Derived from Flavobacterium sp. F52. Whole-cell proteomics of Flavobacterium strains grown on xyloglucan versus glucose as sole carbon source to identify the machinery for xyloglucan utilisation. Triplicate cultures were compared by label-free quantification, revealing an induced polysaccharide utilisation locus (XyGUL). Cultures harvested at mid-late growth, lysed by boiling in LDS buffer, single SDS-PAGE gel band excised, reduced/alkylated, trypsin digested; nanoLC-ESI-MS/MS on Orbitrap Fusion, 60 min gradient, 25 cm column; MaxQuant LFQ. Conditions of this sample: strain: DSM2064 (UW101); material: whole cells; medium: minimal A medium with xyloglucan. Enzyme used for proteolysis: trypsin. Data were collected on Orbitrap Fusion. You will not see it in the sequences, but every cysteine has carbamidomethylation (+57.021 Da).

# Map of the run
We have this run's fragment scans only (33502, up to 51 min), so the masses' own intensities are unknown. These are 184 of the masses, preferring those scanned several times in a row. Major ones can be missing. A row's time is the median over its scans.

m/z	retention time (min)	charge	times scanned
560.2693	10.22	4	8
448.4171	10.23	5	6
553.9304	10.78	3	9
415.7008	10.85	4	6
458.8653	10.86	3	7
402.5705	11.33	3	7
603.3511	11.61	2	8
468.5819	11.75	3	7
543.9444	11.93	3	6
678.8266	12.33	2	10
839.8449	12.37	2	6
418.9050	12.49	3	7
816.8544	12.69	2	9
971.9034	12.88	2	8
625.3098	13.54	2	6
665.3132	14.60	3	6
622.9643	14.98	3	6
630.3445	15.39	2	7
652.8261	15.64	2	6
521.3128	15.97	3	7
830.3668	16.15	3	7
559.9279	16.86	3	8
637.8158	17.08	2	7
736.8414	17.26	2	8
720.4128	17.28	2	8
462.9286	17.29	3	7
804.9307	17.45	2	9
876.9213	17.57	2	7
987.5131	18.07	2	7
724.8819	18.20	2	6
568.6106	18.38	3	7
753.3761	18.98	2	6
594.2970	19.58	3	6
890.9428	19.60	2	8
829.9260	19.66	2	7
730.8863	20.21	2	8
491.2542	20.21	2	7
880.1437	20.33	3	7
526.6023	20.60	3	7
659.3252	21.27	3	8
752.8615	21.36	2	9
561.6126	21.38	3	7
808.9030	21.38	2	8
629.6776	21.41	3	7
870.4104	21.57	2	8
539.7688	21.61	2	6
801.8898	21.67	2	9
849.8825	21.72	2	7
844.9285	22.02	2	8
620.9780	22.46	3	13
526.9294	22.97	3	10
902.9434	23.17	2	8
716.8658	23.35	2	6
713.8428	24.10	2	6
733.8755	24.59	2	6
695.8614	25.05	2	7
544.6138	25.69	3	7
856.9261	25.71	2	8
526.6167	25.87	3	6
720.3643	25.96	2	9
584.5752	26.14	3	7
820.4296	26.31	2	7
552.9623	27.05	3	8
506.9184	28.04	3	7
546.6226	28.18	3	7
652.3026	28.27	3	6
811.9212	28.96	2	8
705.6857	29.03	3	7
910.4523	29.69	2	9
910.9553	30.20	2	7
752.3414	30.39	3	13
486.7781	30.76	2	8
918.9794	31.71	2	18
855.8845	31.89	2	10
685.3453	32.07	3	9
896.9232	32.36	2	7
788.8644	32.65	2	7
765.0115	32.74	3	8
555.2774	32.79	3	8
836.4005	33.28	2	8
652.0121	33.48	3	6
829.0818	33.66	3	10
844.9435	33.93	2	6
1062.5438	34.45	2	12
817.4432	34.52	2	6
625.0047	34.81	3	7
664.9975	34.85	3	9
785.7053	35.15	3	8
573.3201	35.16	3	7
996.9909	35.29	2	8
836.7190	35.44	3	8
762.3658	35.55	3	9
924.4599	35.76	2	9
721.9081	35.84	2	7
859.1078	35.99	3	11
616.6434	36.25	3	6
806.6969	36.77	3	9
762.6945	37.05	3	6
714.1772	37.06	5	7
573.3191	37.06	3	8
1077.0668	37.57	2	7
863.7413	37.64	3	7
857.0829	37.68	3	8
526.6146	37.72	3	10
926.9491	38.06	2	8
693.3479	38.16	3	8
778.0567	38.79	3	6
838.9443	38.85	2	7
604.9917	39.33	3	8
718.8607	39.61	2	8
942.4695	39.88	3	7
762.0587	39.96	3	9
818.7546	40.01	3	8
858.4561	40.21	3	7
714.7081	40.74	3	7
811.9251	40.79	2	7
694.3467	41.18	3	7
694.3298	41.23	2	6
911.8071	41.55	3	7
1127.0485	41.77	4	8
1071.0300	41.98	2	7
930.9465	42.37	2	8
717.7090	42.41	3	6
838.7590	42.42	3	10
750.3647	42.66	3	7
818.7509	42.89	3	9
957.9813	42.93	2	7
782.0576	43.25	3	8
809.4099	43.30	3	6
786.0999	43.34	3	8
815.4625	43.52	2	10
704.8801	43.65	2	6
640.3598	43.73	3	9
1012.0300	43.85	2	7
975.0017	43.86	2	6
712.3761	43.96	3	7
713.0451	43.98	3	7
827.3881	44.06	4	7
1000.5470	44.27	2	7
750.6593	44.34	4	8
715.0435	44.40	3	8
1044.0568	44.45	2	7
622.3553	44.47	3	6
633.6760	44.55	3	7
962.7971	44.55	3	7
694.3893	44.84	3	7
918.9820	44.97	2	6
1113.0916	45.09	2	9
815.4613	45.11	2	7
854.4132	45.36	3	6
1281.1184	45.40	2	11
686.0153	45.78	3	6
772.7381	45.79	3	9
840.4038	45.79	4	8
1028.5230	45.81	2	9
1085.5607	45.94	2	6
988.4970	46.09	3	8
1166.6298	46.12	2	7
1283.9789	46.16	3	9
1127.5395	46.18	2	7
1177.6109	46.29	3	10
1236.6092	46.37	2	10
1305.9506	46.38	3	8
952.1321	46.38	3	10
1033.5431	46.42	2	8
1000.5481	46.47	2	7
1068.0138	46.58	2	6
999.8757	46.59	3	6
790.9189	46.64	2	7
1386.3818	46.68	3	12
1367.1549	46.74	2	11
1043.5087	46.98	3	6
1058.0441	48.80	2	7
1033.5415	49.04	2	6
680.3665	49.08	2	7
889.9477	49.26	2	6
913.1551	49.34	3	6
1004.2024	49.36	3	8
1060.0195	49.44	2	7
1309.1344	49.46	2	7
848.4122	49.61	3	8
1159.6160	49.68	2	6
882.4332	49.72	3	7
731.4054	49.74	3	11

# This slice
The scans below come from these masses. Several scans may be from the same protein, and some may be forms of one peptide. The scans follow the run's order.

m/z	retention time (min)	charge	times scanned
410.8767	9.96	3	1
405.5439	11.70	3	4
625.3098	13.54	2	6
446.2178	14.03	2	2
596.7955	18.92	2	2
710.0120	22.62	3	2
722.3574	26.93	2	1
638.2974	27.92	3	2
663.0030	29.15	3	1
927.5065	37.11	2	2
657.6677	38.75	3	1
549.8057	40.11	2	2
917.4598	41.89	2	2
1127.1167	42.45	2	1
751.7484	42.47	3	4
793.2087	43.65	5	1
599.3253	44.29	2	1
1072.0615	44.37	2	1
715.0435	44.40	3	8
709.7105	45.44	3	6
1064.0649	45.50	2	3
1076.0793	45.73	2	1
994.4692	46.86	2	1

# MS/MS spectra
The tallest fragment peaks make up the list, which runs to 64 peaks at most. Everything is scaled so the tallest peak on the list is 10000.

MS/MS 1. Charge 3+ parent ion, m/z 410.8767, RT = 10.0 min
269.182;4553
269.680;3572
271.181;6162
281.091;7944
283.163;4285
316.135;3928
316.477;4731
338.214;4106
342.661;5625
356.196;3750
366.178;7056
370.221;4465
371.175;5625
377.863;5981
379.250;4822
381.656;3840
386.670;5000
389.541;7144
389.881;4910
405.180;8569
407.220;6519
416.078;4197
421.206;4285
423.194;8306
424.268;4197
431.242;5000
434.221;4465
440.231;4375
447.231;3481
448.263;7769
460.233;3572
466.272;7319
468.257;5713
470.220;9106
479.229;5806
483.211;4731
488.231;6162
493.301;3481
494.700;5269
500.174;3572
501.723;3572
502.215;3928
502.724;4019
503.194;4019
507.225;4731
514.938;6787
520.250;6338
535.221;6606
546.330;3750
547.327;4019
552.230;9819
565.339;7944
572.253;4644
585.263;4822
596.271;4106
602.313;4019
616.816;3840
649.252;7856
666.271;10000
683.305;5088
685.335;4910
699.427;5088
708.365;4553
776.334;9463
First choice: KHSLVNEEM[Oxidation]K, 0.90
Protein: Citrate synthase (NU08_3090, A0A444VWD6, Flavobacterium anhuiense)
Annotation:
666.271	y5
552.230	y4
405.180	y3-H2O
423.194	y3
565.339	b5
649.252	y5-NH3
448.263	b4-H2O
466.272	b4
389.541	parent-CH4SO+++
488.231	y4-CH4SO
547.327	b5-H2O
460.233	b8-H2O++

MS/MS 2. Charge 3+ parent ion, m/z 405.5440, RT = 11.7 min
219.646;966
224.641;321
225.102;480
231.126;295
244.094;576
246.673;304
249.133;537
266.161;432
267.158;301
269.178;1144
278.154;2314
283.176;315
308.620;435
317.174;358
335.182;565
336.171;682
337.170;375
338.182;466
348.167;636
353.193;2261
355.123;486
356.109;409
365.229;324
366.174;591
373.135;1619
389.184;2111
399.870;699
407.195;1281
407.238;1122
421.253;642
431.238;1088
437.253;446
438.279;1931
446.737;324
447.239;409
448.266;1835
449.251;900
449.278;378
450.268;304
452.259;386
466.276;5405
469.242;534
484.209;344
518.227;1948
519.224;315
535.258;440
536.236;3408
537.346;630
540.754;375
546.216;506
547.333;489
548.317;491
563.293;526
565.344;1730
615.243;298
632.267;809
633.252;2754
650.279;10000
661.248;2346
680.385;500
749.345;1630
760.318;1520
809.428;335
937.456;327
Against scan 1, the neutral mass is about 16.00 Da lighter. Shared peaks include that scan's b4 and b5. Moved by the same mass: that scan's y3 to 407.195, y4 to 536.236, y5 to 650.279.
First choice: KHSLVNEEMK, 0.99
Protein: Citrate synthase (NU08_3090, A0A444VWD6, Flavobacterium anhuiense)
Annotation:
650.279	y5
466.276	b4
536.236	y4
633.252	y5-NH3
278.154	y2
353.193	b3
389.184	y3-H2O
518.227	y4-H2O
438.279	a4
448.266	b4-H2O
565.344	b5
749.345	y6
373.135	int(NEE)
407.195	y3
449.251	b4-NH3
632.267	y5-H2O
399.870	parent-NH3+++
537.346	a5
366.174	y6-H2O++
244.094	int(NE)
335.182	b3-H2O
249.133	b2-NH3
469.242	b8++
548.317	b5-NH3
547.333	b5-H2O
355.123	int(NEE-H2O)
338.182	int(HSL)
266.161	b2
283.176	b5++

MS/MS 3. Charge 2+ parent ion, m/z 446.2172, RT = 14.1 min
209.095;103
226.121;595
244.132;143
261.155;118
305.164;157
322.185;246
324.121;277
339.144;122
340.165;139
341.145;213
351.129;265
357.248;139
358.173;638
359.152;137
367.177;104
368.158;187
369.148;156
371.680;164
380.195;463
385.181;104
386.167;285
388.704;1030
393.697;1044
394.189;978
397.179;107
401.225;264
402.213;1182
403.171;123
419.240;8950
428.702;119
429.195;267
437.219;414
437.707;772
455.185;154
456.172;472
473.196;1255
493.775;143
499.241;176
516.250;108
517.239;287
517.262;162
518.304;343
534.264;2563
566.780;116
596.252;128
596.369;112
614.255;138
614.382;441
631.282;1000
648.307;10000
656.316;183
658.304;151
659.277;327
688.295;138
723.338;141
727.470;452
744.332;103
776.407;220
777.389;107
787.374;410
First choice: DKNDPFR, 0.99
Protein: Citrate synthase (NU08_3090, A0A444VWD6, Flavobacterium anhuiense)
Annotation:
648.307	y5
419.240	y3
534.264	y4
473.196	b4
402.213	y3-NH3
388.704	y6++
631.282	y5-NH3
437.707	parent-NH3++
358.173	b3
226.121	b2-H2O
456.172	b4-NH3
380.195	y6-NH3++
437.219	parent-H2O++
517.239	y4-NH3
401.225	y3-H2O
322.185	y2
776.407	y6
341.145	b3-NH3
305.164	y2-NH3
455.185	b4-H2O
244.132	b2
340.165	b3-H2O
516.250	y4-H2O

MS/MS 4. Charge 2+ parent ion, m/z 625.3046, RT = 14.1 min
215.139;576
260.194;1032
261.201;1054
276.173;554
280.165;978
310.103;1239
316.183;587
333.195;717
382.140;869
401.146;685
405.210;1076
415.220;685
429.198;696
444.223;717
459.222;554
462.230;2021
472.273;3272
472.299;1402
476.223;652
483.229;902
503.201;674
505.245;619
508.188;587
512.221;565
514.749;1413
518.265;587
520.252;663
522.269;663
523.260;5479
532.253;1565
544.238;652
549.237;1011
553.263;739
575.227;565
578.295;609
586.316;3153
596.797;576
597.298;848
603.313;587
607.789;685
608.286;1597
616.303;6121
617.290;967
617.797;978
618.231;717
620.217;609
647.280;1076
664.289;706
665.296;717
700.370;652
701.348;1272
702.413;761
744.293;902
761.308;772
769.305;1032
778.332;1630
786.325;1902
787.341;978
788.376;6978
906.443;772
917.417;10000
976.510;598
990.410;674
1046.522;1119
First choice: GFKESDNPDLK, 0.99
Annotation:
917.417	y8
788.376	y7
616.303	parent-H2O++
523.260	y9++
472.273	y4
586.316	y5
462.230	b4
778.332	b7
514.749	y9-NH3++
701.348	y6
405.210	int(FKE)
260.194	y2
597.298	y10++ isotope
761.308	b7-NH3
333.195	b3
444.223	b4-H2O
664.289	b6
429.198	b8-H2O++
990.410	b9
596.797	y10++

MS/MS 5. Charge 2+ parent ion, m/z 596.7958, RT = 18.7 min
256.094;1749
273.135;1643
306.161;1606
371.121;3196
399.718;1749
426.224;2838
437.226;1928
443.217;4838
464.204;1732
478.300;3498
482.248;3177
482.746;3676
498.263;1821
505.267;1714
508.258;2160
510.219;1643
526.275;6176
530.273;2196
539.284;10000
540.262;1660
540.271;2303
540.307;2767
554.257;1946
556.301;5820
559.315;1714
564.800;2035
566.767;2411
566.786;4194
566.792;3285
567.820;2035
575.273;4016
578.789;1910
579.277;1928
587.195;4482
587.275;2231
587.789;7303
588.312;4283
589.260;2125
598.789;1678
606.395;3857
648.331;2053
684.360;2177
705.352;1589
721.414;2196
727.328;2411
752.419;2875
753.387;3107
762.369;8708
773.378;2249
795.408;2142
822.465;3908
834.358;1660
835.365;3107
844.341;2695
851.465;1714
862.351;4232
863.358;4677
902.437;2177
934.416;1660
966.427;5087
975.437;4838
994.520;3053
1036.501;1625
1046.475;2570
First choice: [Delta:H(2)C(2)]-DGGDTDKFLAK, 0.50
Protein: Citrate synthase (NU08_3090, A0A444VWD6, Flavobacterium anhuiense), if the peptide is right
Annotation:
587.789	parent-H2O++
526.275	y10++
975.437	b9
863.358	b8 isotope
587.195	b6
862.351	b8
822.465	y7
606.395	y5
478.300	y4
371.121	b4
994.520	y9
844.341	b8-H2O
1046.475	b10
721.414	y6
256.094	b3
834.358	a8

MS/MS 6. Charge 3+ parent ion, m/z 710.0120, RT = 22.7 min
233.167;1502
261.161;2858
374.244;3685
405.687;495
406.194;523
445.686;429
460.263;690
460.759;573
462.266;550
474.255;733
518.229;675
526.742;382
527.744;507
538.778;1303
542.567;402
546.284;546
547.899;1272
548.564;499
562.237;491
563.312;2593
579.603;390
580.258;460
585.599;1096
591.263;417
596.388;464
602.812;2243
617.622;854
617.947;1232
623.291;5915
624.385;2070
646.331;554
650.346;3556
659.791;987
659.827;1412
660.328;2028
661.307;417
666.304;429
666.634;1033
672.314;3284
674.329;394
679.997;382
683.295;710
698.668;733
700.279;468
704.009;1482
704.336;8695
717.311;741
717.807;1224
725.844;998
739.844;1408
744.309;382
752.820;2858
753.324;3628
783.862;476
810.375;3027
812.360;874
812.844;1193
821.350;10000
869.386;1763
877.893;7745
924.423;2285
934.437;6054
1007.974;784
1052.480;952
First choice: LFILHADHEQNCSTSTVR, 0.99
Protein: Citrate synthase (NU08_3090, A0A444VWD6, Flavobacterium anhuiense)
Annotation:
821.350	y14++
704.336	parent-NH3+++
877.893	y15++
934.437	y16++
623.291	y16+++
374.244	b3
753.324	y13++ isotope
650.346	y6
672.314	y17+++
810.375	y7
261.161	b2
752.820	y13++
563.312	y5
924.423	y8
602.812	b10++
624.385	b5
660.328	b11++ isotope
869.386	y15-NH3++
233.167	a2
704.009	parent-H2O+++
659.827	b11++
739.844	b12++
538.778	b9++
717.807	y12++ isotope
812.844	y14-NH3++
585.599	y15+++
659.791	y11++
1052.480	y9
812.360	y14-H2O++
1007.974	y17++
717.311	y12++
474.255	b8++
518.229	y9-NH3++
462.266	y4
546.284	y5-NH3
405.687	y7++
596.388	a5
591.263	y10++
526.742	y9++
744.309	y13-NH3++

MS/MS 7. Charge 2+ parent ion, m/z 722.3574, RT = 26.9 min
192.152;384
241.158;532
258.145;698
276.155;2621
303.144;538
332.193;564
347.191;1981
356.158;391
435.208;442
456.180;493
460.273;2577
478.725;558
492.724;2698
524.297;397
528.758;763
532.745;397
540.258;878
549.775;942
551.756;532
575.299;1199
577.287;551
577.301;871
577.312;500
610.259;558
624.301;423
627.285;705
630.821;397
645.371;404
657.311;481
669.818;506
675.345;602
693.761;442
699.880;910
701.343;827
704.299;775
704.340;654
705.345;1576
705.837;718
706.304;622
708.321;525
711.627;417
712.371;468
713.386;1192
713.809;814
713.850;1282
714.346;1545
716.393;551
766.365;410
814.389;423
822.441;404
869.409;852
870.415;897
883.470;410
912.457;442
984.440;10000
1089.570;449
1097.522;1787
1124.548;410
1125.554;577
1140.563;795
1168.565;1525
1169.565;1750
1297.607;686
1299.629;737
First choice: YRGYSIEDLAEK, 0.99
Protein: Citrate synthase (NU08_3090, A0A444VWD6, Flavobacterium anhuiense)
Annotation:
984.440	b8
492.724	b8++
276.155	y2
460.273	y4
347.191	y3
1097.522	b9
1169.565	b10 isotope
714.346	parent-NH3++ isotope
1168.565	b10
713.850	parent-NH3++
575.299	y5
870.415	b7 isotope
540.258	b4
869.409	b7
1140.563	a10
627.285	b5
258.145	y2-H2O
1297.607	b11
704.340	y6
610.259	b5-NH3
303.144	b2-NH3
435.208	b7++
1124.548	y10

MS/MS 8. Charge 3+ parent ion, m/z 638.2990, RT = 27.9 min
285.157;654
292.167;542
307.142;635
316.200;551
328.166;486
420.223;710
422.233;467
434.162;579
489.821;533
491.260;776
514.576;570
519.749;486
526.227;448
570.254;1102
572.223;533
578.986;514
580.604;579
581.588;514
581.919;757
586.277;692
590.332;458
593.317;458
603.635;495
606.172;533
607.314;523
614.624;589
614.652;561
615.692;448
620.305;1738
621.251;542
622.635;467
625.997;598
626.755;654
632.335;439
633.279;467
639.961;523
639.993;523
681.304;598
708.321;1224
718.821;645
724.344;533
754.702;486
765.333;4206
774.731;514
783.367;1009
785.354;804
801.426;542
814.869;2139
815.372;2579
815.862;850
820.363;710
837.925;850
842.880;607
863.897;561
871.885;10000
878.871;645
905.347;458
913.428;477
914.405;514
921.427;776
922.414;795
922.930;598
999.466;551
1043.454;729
First choice: AVNVDNEKEMYEAICK, 0.99
Protein: Citrate synthase (NU08_3090, A0A444VWD6, Flavobacterium anhuiense)
Annotation:
871.885	y14++
765.333	y12++
815.372	y13++ isotope
814.869	y13++
620.305	y5
783.367	y6
491.260	y4
921.427	y15++
1043.454	y8
420.223	y3
586.277	y9++
285.157	b3
307.142	y2
999.466	b9
914.405	y7

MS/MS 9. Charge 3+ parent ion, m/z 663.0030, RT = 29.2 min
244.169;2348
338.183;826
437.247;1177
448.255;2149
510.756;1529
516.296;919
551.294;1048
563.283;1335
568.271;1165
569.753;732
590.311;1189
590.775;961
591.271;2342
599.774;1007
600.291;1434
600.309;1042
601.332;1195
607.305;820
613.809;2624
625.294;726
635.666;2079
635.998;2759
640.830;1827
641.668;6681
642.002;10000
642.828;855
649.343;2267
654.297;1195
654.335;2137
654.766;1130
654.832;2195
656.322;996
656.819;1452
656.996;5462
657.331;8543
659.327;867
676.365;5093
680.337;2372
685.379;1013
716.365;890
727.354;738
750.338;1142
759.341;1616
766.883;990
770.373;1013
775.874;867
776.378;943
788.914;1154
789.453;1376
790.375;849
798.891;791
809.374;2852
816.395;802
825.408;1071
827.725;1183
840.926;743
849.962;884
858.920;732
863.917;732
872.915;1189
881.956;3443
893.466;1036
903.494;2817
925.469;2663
First choice: HSLVNEEM[Oxidation]KNIIDGFPK, 0.99
Protein: Citrate synthase (NU08_3090, A0A444VWD6, Flavobacterium anhuiense)
Annotation:
642.002	parent-CH4SO+++ isotope
657.331	parent-NH3+++
641.668	parent-CH4SO+++
656.996	parent-H2O+++
676.365	y6
881.956	y15++
809.374	b7
903.494	y8
925.469	y16++
680.337	b6
244.169	y2
591.271	b10-NH3++
654.832	y11++ isotope
448.255	y4
654.335	y11++
656.819	b11++ isotope
789.453	y7
563.283	y5
437.247	b4
825.408	y14++
551.294	b5
893.466	y16-CH4SO++
770.373	b13++
599.774	b10++
656.322	b11++
766.883	y13-H2O++
590.775	b10-H2O++
776.378	y13++ isotope
516.296	y9++
849.962	y15-CH4SO++
659.327	y6-NH3
775.874	y13++
790.375	b14-NH3++
338.183	b3
816.395	y14-H2O++
798.891	b14++
863.917	b15-NH3++

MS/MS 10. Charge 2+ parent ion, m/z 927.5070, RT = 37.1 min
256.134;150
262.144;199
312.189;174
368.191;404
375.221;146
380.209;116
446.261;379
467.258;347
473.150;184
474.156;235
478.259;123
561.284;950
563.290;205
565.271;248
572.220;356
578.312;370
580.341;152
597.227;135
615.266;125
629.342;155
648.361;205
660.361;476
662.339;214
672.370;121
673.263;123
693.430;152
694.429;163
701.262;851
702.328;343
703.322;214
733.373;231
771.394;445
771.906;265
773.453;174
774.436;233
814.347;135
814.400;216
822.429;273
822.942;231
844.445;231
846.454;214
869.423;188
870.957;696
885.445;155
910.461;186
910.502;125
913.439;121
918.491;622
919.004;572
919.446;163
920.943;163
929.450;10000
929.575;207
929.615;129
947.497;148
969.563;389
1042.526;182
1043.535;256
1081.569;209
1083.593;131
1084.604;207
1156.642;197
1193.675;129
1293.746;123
First choice: LPTGPYAANPVIVN[Deamidated]ALDK, 0.98
Protein: Citrate synthase (NU08_3090, A0A444VWD6, Flavobacterium anhuiense)
Annotation:
561.284	y5
870.957	y17++
918.491	parent-H2O++
919.004	parent-NH3++
660.361	y6
771.394	b8
969.563	y9
446.261	y4
822.429	y16++
771.906	y15++
1081.569	b11
262.144	y2
312.189	b3
773.453	y7
885.445	b9
375.221	y3
1083.593	y10
1293.746	b13

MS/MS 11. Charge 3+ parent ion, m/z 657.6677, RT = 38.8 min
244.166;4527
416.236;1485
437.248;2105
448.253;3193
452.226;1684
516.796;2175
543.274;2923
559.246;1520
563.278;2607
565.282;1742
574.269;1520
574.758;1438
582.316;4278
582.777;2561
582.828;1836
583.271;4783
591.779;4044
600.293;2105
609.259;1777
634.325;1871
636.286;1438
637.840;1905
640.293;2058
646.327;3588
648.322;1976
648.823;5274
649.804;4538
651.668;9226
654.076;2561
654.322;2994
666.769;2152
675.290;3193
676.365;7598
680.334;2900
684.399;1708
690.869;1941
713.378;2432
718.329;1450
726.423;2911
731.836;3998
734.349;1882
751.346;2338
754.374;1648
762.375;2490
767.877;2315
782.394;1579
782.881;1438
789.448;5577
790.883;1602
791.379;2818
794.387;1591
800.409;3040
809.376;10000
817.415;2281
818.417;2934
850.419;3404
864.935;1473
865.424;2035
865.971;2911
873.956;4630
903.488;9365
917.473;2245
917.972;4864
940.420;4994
Relative to scan 9, this peptide measures about 16.01 Da lighter. The peaks in common include scan 9's b6, b7, y2, y4, y5, y6, y7 and y8. Shifted by that mass, divided by the ion's charge: scan 9's b10++ to 591.779, b11++ to 648.322, b13++ to 762.375, b14++ to 790.883, y11++ to 646.327.
First choice: HSLVNEEMKNIIDGFPK, 0.99
Protein: Citrate synthase (NU08_3090, A0A444VWD6, Flavobacterium anhuiense)
Annotation:
809.376	b7
903.488	y8
651.668	parent-H2O+++
676.365	y6
789.448	y7
940.420	b8
917.972	y16++ isotope
583.271	b10-NH3++
873.956	y15++
244.166	y2
591.779	b10++
646.327	y11++
448.253	y4
680.334	b6
791.379	b14++ isotope
563.278	y5
582.777	b10-H2O++
762.375	b13++
767.877	y13++
817.415	y14++
917.473	y16++
437.248	b4
648.322	b11++
790.883	b14++

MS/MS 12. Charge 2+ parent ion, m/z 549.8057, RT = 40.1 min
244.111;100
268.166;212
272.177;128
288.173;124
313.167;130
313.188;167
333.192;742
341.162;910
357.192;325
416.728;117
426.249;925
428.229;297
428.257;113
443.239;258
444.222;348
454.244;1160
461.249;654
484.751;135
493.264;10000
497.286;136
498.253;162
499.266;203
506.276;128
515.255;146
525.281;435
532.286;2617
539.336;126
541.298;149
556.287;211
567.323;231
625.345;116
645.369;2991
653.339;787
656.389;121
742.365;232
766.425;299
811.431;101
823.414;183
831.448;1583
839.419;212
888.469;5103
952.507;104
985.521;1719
First choice: LPGWIAQWK, 0.99
Protein: Citrate synthase (NU08_3090, A0A444VWD6, Flavobacterium anhuiense)
Annotation:
493.264	y8++
888.469	y7
645.369	y5
532.286	y4
985.521	y8
831.448	y6
454.244	b4
426.249	a4
341.162	int(PGW)
653.339	int(PGWIAQ)
333.192	y2
461.249	y3
525.281	int(PGWIA)
444.222	y3-NH3
357.192	int(GWI)
766.425	b7
428.229	int(GWIA)
443.239	y3-H2O
567.323	b5
268.166	b3
499.266	int(WIAQ)
313.188	int(IAQ)
541.298	parent-NH3++
515.255	y4-NH3
484.751	y8-NH3++
539.336	a5
952.507	b8

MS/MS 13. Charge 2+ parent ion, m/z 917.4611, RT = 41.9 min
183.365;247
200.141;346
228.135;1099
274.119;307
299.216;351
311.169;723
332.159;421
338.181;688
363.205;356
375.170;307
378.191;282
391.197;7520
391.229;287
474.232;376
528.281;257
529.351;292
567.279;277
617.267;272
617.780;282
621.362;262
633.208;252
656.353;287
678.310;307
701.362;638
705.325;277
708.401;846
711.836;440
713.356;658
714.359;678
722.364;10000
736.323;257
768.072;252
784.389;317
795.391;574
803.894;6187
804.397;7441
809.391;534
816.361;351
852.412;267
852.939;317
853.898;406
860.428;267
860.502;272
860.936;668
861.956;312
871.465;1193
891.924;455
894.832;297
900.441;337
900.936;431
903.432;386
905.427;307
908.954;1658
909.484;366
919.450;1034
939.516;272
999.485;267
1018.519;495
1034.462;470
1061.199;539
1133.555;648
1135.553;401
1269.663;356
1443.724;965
First choice: NLYPNVDFYSGIIYR, 0.99
Protein: Citrate synthase (NU08_3090, A0A444VWD6, Flavobacterium anhuiense)
Annotation:
722.364	y12++
391.197	b3
804.397	y13++ isotope
803.894	y13++
908.954	parent-NH3++
871.465	y7
228.135	b2
1443.724	y12
708.401	y6
311.169	int(PNV)
338.181	y2
713.356	y12-H2O++
1133.555	y9
701.362	b6
795.391	y13-NH3++
1018.519	y8
474.232	int(YPNV)
363.205	a3
200.141	a2
567.279	y9++
860.428	y14++
621.362	y5
736.323	int(PNVDFY)

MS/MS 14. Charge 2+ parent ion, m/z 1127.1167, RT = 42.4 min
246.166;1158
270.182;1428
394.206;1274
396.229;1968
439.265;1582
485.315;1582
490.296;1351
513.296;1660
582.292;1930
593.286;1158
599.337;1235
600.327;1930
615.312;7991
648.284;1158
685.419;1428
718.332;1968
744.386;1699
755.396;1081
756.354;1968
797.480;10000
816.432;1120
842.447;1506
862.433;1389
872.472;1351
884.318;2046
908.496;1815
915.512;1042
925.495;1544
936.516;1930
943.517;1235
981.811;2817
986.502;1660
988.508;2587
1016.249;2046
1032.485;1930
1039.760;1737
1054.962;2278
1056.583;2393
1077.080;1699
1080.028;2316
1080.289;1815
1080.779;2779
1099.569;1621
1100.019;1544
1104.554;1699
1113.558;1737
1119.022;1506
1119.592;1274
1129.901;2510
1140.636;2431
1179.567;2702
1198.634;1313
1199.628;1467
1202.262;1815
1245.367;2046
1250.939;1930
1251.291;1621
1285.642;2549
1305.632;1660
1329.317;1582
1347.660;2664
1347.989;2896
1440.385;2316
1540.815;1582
First choice: KAATEVLETLGVEDPILDIAR, 0.90
Protein: Citrate synthase (NU08_3090, A0A444VWD6, Flavobacterium anhuiense)
Annotation:
797.480	y7
1140.636	y10
1056.583	b10
600.327	b6
1540.815	y14
925.495	b9-H2O
842.447	b8
599.337	y11++
943.517	b9
915.512	a9

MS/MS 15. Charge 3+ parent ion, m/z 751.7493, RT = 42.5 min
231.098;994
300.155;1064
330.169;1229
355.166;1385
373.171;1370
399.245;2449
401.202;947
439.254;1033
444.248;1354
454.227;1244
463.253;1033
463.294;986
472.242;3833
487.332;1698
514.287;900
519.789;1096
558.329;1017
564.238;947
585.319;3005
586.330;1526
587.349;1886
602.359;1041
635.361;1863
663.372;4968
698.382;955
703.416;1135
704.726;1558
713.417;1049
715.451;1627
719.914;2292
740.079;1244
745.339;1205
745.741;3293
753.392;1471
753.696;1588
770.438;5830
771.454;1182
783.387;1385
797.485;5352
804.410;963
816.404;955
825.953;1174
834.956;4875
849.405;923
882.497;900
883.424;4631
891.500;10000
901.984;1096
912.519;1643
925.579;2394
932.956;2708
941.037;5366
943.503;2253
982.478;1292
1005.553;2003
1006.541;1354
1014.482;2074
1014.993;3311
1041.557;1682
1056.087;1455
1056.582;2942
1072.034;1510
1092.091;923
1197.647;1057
First choice: AATEVLETLGVEDPILDIARK, 0.99
Protein: Citrate synthase (NU08_3090, A0A444VWD6, Flavobacterium anhuiense)
Annotation:
891.500	y16++
770.438	y14++
941.037	y17++
663.372	y12++
834.956	y15++
472.242	b5
745.741	parent-H2O+++
585.319	b6
1056.582	y19++ isotope
925.579	y8
719.914	y13++
1005.553	y18++
487.332	y4
715.451	y6
1056.087	y19++
355.166	b4-H2O
373.171	b4
454.227	b5-H2O
825.953	y15-H2O++
300.155	int(DIA)
602.359	y5
439.254	int(DPIL)
231.098	int(TE)
463.294	y8++
401.202	int(ATEV)
882.497	y16-H2O++

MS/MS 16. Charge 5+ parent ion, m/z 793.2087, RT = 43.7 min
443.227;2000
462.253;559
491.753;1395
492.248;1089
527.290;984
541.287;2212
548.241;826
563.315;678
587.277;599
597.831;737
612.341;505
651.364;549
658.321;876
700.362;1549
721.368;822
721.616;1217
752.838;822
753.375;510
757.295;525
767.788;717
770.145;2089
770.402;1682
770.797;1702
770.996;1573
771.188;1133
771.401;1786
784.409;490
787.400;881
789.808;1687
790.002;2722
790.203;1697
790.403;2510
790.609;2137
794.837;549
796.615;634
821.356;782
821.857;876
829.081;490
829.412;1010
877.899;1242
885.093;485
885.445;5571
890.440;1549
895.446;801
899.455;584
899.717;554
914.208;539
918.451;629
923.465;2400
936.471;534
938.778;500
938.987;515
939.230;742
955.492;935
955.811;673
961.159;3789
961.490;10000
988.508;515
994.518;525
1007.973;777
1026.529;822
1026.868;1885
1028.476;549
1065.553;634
Against scan 6, the neutral mass is about 1833.99 Da heavier. The peaks in common include that scan's y5, y14++, y15++ and y17++.
First choice: LPTGPYAANPVIVNALDKLFILHADHEQNCSTSTVR, 0.90
Protein: Citrate synthase (NU08_3090, A0A444VWD6, Flavobacterium anhuiense)
Annotation:
961.490	y25+++ isotope
885.445	b9
961.159	y25+++
790.002	parent-NH3^5 isotope
790.403	parent-NH3^5 3rd isotope
923.465	y24+++
1026.868	y27+++ isotope
771.401	b8
790.203	parent-NH3^5 2nd isotope
789.808	parent-NH3^5
700.362	b7
890.440	y23+++
877.899	y15++
821.857	y14++ isotope
1026.529	y27+++
821.356	y14++
1007.973	y17++
563.315	y5

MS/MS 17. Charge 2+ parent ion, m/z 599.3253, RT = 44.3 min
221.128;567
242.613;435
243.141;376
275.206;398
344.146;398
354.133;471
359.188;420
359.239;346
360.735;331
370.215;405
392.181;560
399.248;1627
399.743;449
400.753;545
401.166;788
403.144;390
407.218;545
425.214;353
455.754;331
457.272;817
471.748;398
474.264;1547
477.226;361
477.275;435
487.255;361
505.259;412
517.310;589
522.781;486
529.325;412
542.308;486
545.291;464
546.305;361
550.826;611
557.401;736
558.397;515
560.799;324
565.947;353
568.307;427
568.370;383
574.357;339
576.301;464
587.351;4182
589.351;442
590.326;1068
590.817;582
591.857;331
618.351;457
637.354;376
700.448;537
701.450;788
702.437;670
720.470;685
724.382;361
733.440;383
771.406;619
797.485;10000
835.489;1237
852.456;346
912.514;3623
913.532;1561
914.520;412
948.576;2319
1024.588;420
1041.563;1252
First choice: GVEDPILDIAR, 0.99
Protein: Citrate synthase (NU08_3090, A0A444VWD6, Flavobacterium anhuiense)
Annotation:
797.485	y7
587.351	y5
912.514	y8
399.248	y7++
474.264	y4
1041.563	y9
590.326	parent-H2O++
401.166	b4
590.817	parent-NH3++
344.146	int(VED)
724.382	b7
359.239	y3

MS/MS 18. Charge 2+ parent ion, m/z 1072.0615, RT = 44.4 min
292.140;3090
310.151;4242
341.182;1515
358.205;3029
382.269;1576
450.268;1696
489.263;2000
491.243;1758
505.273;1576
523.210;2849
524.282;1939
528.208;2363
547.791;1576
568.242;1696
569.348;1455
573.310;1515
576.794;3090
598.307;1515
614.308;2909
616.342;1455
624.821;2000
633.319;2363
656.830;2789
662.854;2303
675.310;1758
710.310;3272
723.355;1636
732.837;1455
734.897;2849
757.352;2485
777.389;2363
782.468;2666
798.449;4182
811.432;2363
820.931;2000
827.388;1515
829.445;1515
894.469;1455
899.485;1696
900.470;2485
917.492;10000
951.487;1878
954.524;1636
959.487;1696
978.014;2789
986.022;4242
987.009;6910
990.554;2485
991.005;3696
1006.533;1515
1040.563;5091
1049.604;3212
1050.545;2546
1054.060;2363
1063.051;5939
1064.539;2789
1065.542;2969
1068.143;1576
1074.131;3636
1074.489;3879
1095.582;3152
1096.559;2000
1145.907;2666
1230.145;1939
First choice: TAHPMGVLSSLTSALTAFNPK, 0.30; or TAHPM[Oxidation]GVLSALTSALTAFNPK, 0.30
Another sequence also explains some of the peaks.
Annotation (best match):
917.492	y18++
1063.051	parent-H2O++
310.151	b3
986.022	y19++
292.140	b3-H2O
358.205	y3
491.243	b10++
505.273	y4
547.791	b11++
341.182	y3-NH3
573.310	y11-NH3++
598.307	b12++
616.342	y12-H2O++

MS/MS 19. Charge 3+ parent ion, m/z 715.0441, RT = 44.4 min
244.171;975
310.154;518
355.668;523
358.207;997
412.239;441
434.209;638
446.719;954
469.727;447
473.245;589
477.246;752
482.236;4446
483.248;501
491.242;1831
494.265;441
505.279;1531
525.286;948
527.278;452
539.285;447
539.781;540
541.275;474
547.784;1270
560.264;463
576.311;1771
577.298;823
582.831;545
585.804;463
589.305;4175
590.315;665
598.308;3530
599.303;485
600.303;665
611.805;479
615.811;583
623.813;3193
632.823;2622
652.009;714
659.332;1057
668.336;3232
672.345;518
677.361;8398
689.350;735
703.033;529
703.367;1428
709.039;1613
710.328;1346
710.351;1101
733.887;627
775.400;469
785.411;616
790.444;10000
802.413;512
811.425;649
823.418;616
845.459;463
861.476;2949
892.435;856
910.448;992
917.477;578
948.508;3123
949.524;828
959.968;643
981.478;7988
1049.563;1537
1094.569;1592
First choice: TAHPM[Oxidation]GVLSALTSALTAFNPK, 0.99
Protein: Citrate synthase (NU08_3090, A0A444VWD6, Flavobacterium anhuiense)
Annotation:
790.444	y7
677.361	y6
981.478	b10
482.236	b10-H2O++
589.305	b12-H2O++
598.308	b12++
668.336	b14-H2O++
948.508	y9
861.476	y8
632.823	b13-H2O++
491.242	b10++
576.311	y5
709.039	parent-H2O+++
1094.569	b11
1049.563	y10
505.279	y4
710.328	b7
547.784	b11++
358.207	y3
910.448	b9
446.719	b9-H2O++
525.286	y10++
892.435	b9-H2O
733.887	b15++
823.418	b8
917.477	y18++
355.668	b7++
310.154	b3
775.400	b16-H2O++

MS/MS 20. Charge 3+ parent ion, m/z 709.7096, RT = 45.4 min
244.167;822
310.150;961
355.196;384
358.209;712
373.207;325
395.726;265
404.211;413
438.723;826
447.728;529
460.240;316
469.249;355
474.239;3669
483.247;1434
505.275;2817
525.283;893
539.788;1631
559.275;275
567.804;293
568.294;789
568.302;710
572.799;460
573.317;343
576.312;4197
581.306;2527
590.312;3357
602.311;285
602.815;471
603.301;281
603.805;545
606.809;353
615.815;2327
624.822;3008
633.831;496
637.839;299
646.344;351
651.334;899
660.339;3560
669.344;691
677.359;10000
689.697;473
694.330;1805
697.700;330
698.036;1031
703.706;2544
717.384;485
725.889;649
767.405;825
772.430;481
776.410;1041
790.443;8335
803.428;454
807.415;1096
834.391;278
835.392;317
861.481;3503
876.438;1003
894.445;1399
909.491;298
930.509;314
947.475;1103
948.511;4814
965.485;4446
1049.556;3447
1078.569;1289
Relative to scan 19, this peptide measures about 16.00 Da lighter. Recurring here: scan 19's y4, y5, y6, y7, y8, y9, y10 and y10++. Shifted by that mass, divided by the ion's charge: scan 19's b7 to 694.330, b8 to 807.415, b9 to 894.445, b10 to 965.485, b10++ to 483.247.
First choice: TAHPMGVLSALTSALTAFNPK, 0.99
Protein: Citrate synthase (NU08_3090, A0A444VWD6, Flavobacterium anhuiense)
Annotation:
677.359	y6
790.443	y7
948.511	y9
965.485	b10
576.312	y5
474.239	b10-H2O++
660.339	y6-NH3
861.481	y8
1049.556	y10
590.312	b12++
624.822	b13-H2O++
505.275	y4
703.706	parent-H2O+++
581.306	b12-H2O++
694.330	b7
539.788	b11++
483.247	b10++
894.445	b9
1078.569	b11
947.475	b10-H2O
807.415	b8
776.410	b16++
876.438	b9-H2O
310.150	b3
525.283	y10++
438.723	b9-H2O++
767.405	b16-H2O++
244.167	y2
358.209	y3
669.344	b14++
725.889	b15++
447.728	b9++
633.831	b13++
772.430	y7-H2O
404.211	b8++
573.317	y11-NH3++
373.207	int(SALT)
930.509	y9-H2O
909.491	y18++
395.726	y7++

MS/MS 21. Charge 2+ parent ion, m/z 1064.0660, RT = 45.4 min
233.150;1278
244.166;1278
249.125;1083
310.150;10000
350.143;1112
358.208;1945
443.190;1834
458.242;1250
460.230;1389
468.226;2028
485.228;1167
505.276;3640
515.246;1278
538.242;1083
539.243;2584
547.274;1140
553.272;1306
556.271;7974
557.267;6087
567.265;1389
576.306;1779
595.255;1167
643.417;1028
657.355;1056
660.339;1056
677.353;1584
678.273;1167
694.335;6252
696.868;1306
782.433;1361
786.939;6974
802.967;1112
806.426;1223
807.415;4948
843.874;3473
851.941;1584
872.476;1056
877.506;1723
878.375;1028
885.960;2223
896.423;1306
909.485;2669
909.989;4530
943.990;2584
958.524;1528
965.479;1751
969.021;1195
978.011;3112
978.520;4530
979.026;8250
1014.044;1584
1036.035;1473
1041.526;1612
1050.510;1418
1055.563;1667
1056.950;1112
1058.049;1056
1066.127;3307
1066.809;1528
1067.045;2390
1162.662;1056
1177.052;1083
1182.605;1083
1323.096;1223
Same neutral mass as scan 20, at another charge and at about the same time. Recurring here: that scan's b8, b10, y2, y3, y4, y5, y6 and y18++.
First choice: TAHPMGVLSALTSALTAFNPK, 0.99
Protein: Citrate synthase (NU08_3090, A0A444VWD6, Flavobacterium anhuiense)
Annotation:
310.150	b3
979.026	y19++ 2nd isotope
786.939	y16-NH3++
694.335	b7
807.415	b8
909.989	y18++ isotope
978.520	y19++ isotope
505.276	y4
978.011	y19++
909.485	y18++
358.208	y3
576.306	y5
965.479	b10
1055.563	parent-NH3++
677.353	y6
567.265	a6
244.166	y2
969.021	y19-H2O++
595.255	b6
538.242	b5
660.339	y6-NH3
1162.662	y11

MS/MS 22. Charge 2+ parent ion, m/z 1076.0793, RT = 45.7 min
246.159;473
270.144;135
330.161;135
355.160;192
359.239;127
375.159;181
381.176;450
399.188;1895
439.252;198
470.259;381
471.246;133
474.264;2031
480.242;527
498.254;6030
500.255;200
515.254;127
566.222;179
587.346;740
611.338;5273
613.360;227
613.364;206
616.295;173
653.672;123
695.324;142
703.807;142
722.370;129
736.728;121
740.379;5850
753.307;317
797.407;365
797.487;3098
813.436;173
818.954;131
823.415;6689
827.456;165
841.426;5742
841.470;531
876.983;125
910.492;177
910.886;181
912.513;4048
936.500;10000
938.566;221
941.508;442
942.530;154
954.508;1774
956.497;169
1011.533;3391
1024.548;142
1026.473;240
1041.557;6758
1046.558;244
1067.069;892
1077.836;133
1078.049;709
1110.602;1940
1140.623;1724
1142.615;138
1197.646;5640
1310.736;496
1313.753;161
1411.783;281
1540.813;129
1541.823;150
Against scan 14, the neutral mass is about 102.07 Da lighter. Recurring here: scan 14's y7, y10 and y14. Shifted by that mass: scan 14's b6 to 498.254 (b5 here), b8 to 740.379 (b7 here), b9 to 841.426 (b8 here), b10 to 954.508 (b9 here).
First choice: [Delta:H(2)C(2)]-AATEVLETLGVEDPILDIAR, 0.90
Protein: Citrate synthase (NU08_3090, A0A444VWD6, Flavobacterium anhuiense)
Annotation:
936.500	b9-H2O
1041.557	y9
823.415	b8-H2O
498.254	b5
740.379	b7
841.426	b8
1197.646	y11
611.338	b6
912.513	y8
1011.533	b10
797.487	y7
474.264	y4
1110.602	b11
399.188	b4
954.508	b9
1140.623	y10
1067.069	parent-H2O++
587.346	y5
480.242	b5-H2O
1310.736	y12
246.159	y2
381.176	b4-H2O
941.508	y17++
470.259	a5
1411.783	y13
439.252	int(DPIL)
813.436	a8
827.456	y15++
1541.823	y14 isotope
270.144	b3
471.246	int(EVLE)
722.370	b7-H2O
1540.813	y14
359.239	y3
876.983	y16++

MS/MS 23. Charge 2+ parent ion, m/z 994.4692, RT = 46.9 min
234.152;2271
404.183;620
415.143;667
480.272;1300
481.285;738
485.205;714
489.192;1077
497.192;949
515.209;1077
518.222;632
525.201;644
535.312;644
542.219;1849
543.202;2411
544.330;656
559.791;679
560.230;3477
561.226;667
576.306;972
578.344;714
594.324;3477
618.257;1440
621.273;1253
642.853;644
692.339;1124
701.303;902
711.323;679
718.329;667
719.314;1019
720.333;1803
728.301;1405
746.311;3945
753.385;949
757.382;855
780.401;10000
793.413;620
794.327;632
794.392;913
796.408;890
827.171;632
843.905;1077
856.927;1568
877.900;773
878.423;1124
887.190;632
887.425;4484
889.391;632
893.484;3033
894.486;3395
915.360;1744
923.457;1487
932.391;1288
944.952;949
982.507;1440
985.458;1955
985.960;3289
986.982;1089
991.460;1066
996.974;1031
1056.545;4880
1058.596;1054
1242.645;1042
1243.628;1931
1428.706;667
First choice: TNSEGAWWYIWNFVSK, 0.99
Annotation:
780.401	y6
1056.545	y8
746.311	b7
560.230	b6
594.324	y5
894.486	y7 isotope
985.960	parent-NH3++
893.484	y7
543.202	b6-NH3
985.458	parent-H2O++
542.219	b6-H2O
915.360	b8-NH3
728.301	b7-H2O
932.391	b8
489.192	b5
576.306	y5-H2O
415.143	b4-NH3
1428.706	y10

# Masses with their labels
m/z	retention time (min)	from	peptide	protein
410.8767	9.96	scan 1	KHSLVNEEM[Oxidation]K	Citrate synthase (A0A444VWD6)
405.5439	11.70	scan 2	KHSLVNEEMK	Citrate synthase (A0A444VWD6)
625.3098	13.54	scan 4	GFKESDNPDLK	-
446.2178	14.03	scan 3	DKNDPFR	Citrate synthase (A0A444VWD6)
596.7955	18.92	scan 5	[Delta:H(2)C(2)]-DGGDTDKFLAK (only a guess)	Citrate synthase (A0A444VWD6), if the peptide is right
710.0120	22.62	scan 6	LFILHADHEQNCSTSTVR	Citrate synthase (A0A444VWD6)
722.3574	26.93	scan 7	YRGYSIEDLAEK	Citrate synthase (A0A444VWD6)
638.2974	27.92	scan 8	AVNVDNEKEMYEAICK	Citrate synthase (A0A444VWD6)
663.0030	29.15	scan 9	HSLVNEEM[Oxidation]KNIIDGFPK	Citrate synthase (A0A444VWD6)
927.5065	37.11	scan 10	LPTGPYAANPVIVN[Deamidated]ALDK	Citrate synthase (A0A444VWD6)
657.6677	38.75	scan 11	HSLVNEEMKNIIDGFPK	Citrate synthase (A0A444VWD6)
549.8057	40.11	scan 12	LPGWIAQWK	Citrate synthase (A0A444VWD6)
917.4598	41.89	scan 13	NLYPNVDFYSGIIYR	Citrate synthase (A0A444VWD6)
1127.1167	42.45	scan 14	KAATEVLETLGVEDPILDIAR	Citrate synthase (A0A444VWD6)
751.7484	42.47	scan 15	AATEVLETLGVEDPILDIARK	Citrate synthase (A0A444VWD6)
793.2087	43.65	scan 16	LPTGPYAANPVIVNALDKLFILHADHEQNCSTSTVR	Citrate synthase (A0A444VWD6)
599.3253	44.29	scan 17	GVEDPILDIAR	Citrate synthase (A0A444VWD6)
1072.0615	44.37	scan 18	TAHPMGVLSSLTSALTAFNPK (only a guess)	-
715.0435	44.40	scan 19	TAHPM[Oxidation]GVLSALTSALTAFNPK	Citrate synthase (A0A444VWD6)
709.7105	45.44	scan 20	TAHPMGVLSALTSALTAFNPK	Citrate synthase (A0A444VWD6)
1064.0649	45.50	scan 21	TAHPMGVLSALTSALTAFNPK	Citrate synthase (A0A444VWD6)
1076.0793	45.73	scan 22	[Delta:H(2)C(2)]-AATEVLETLGVEDPILDIAR	Citrate synthase (A0A444VWD6)
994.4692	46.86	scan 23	TNSEGAWWYIWNFVSK	-

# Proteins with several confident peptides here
- Scans 1, 2, 3, 6, 7, 8, 9, 10, 11, 12, 13, 14, 15, 16, 17, 19, 20, 21 and 22: 15 peptides of Citrate synthase (NU08_3090, A0A444VWD6, Flavobacterium anhuiense). These scans cover residues 68-79, 109-163, 204-239, 294-300, 321-342, 357-371 and 389-397 of its 425 residues. Scan 5 may belong here too.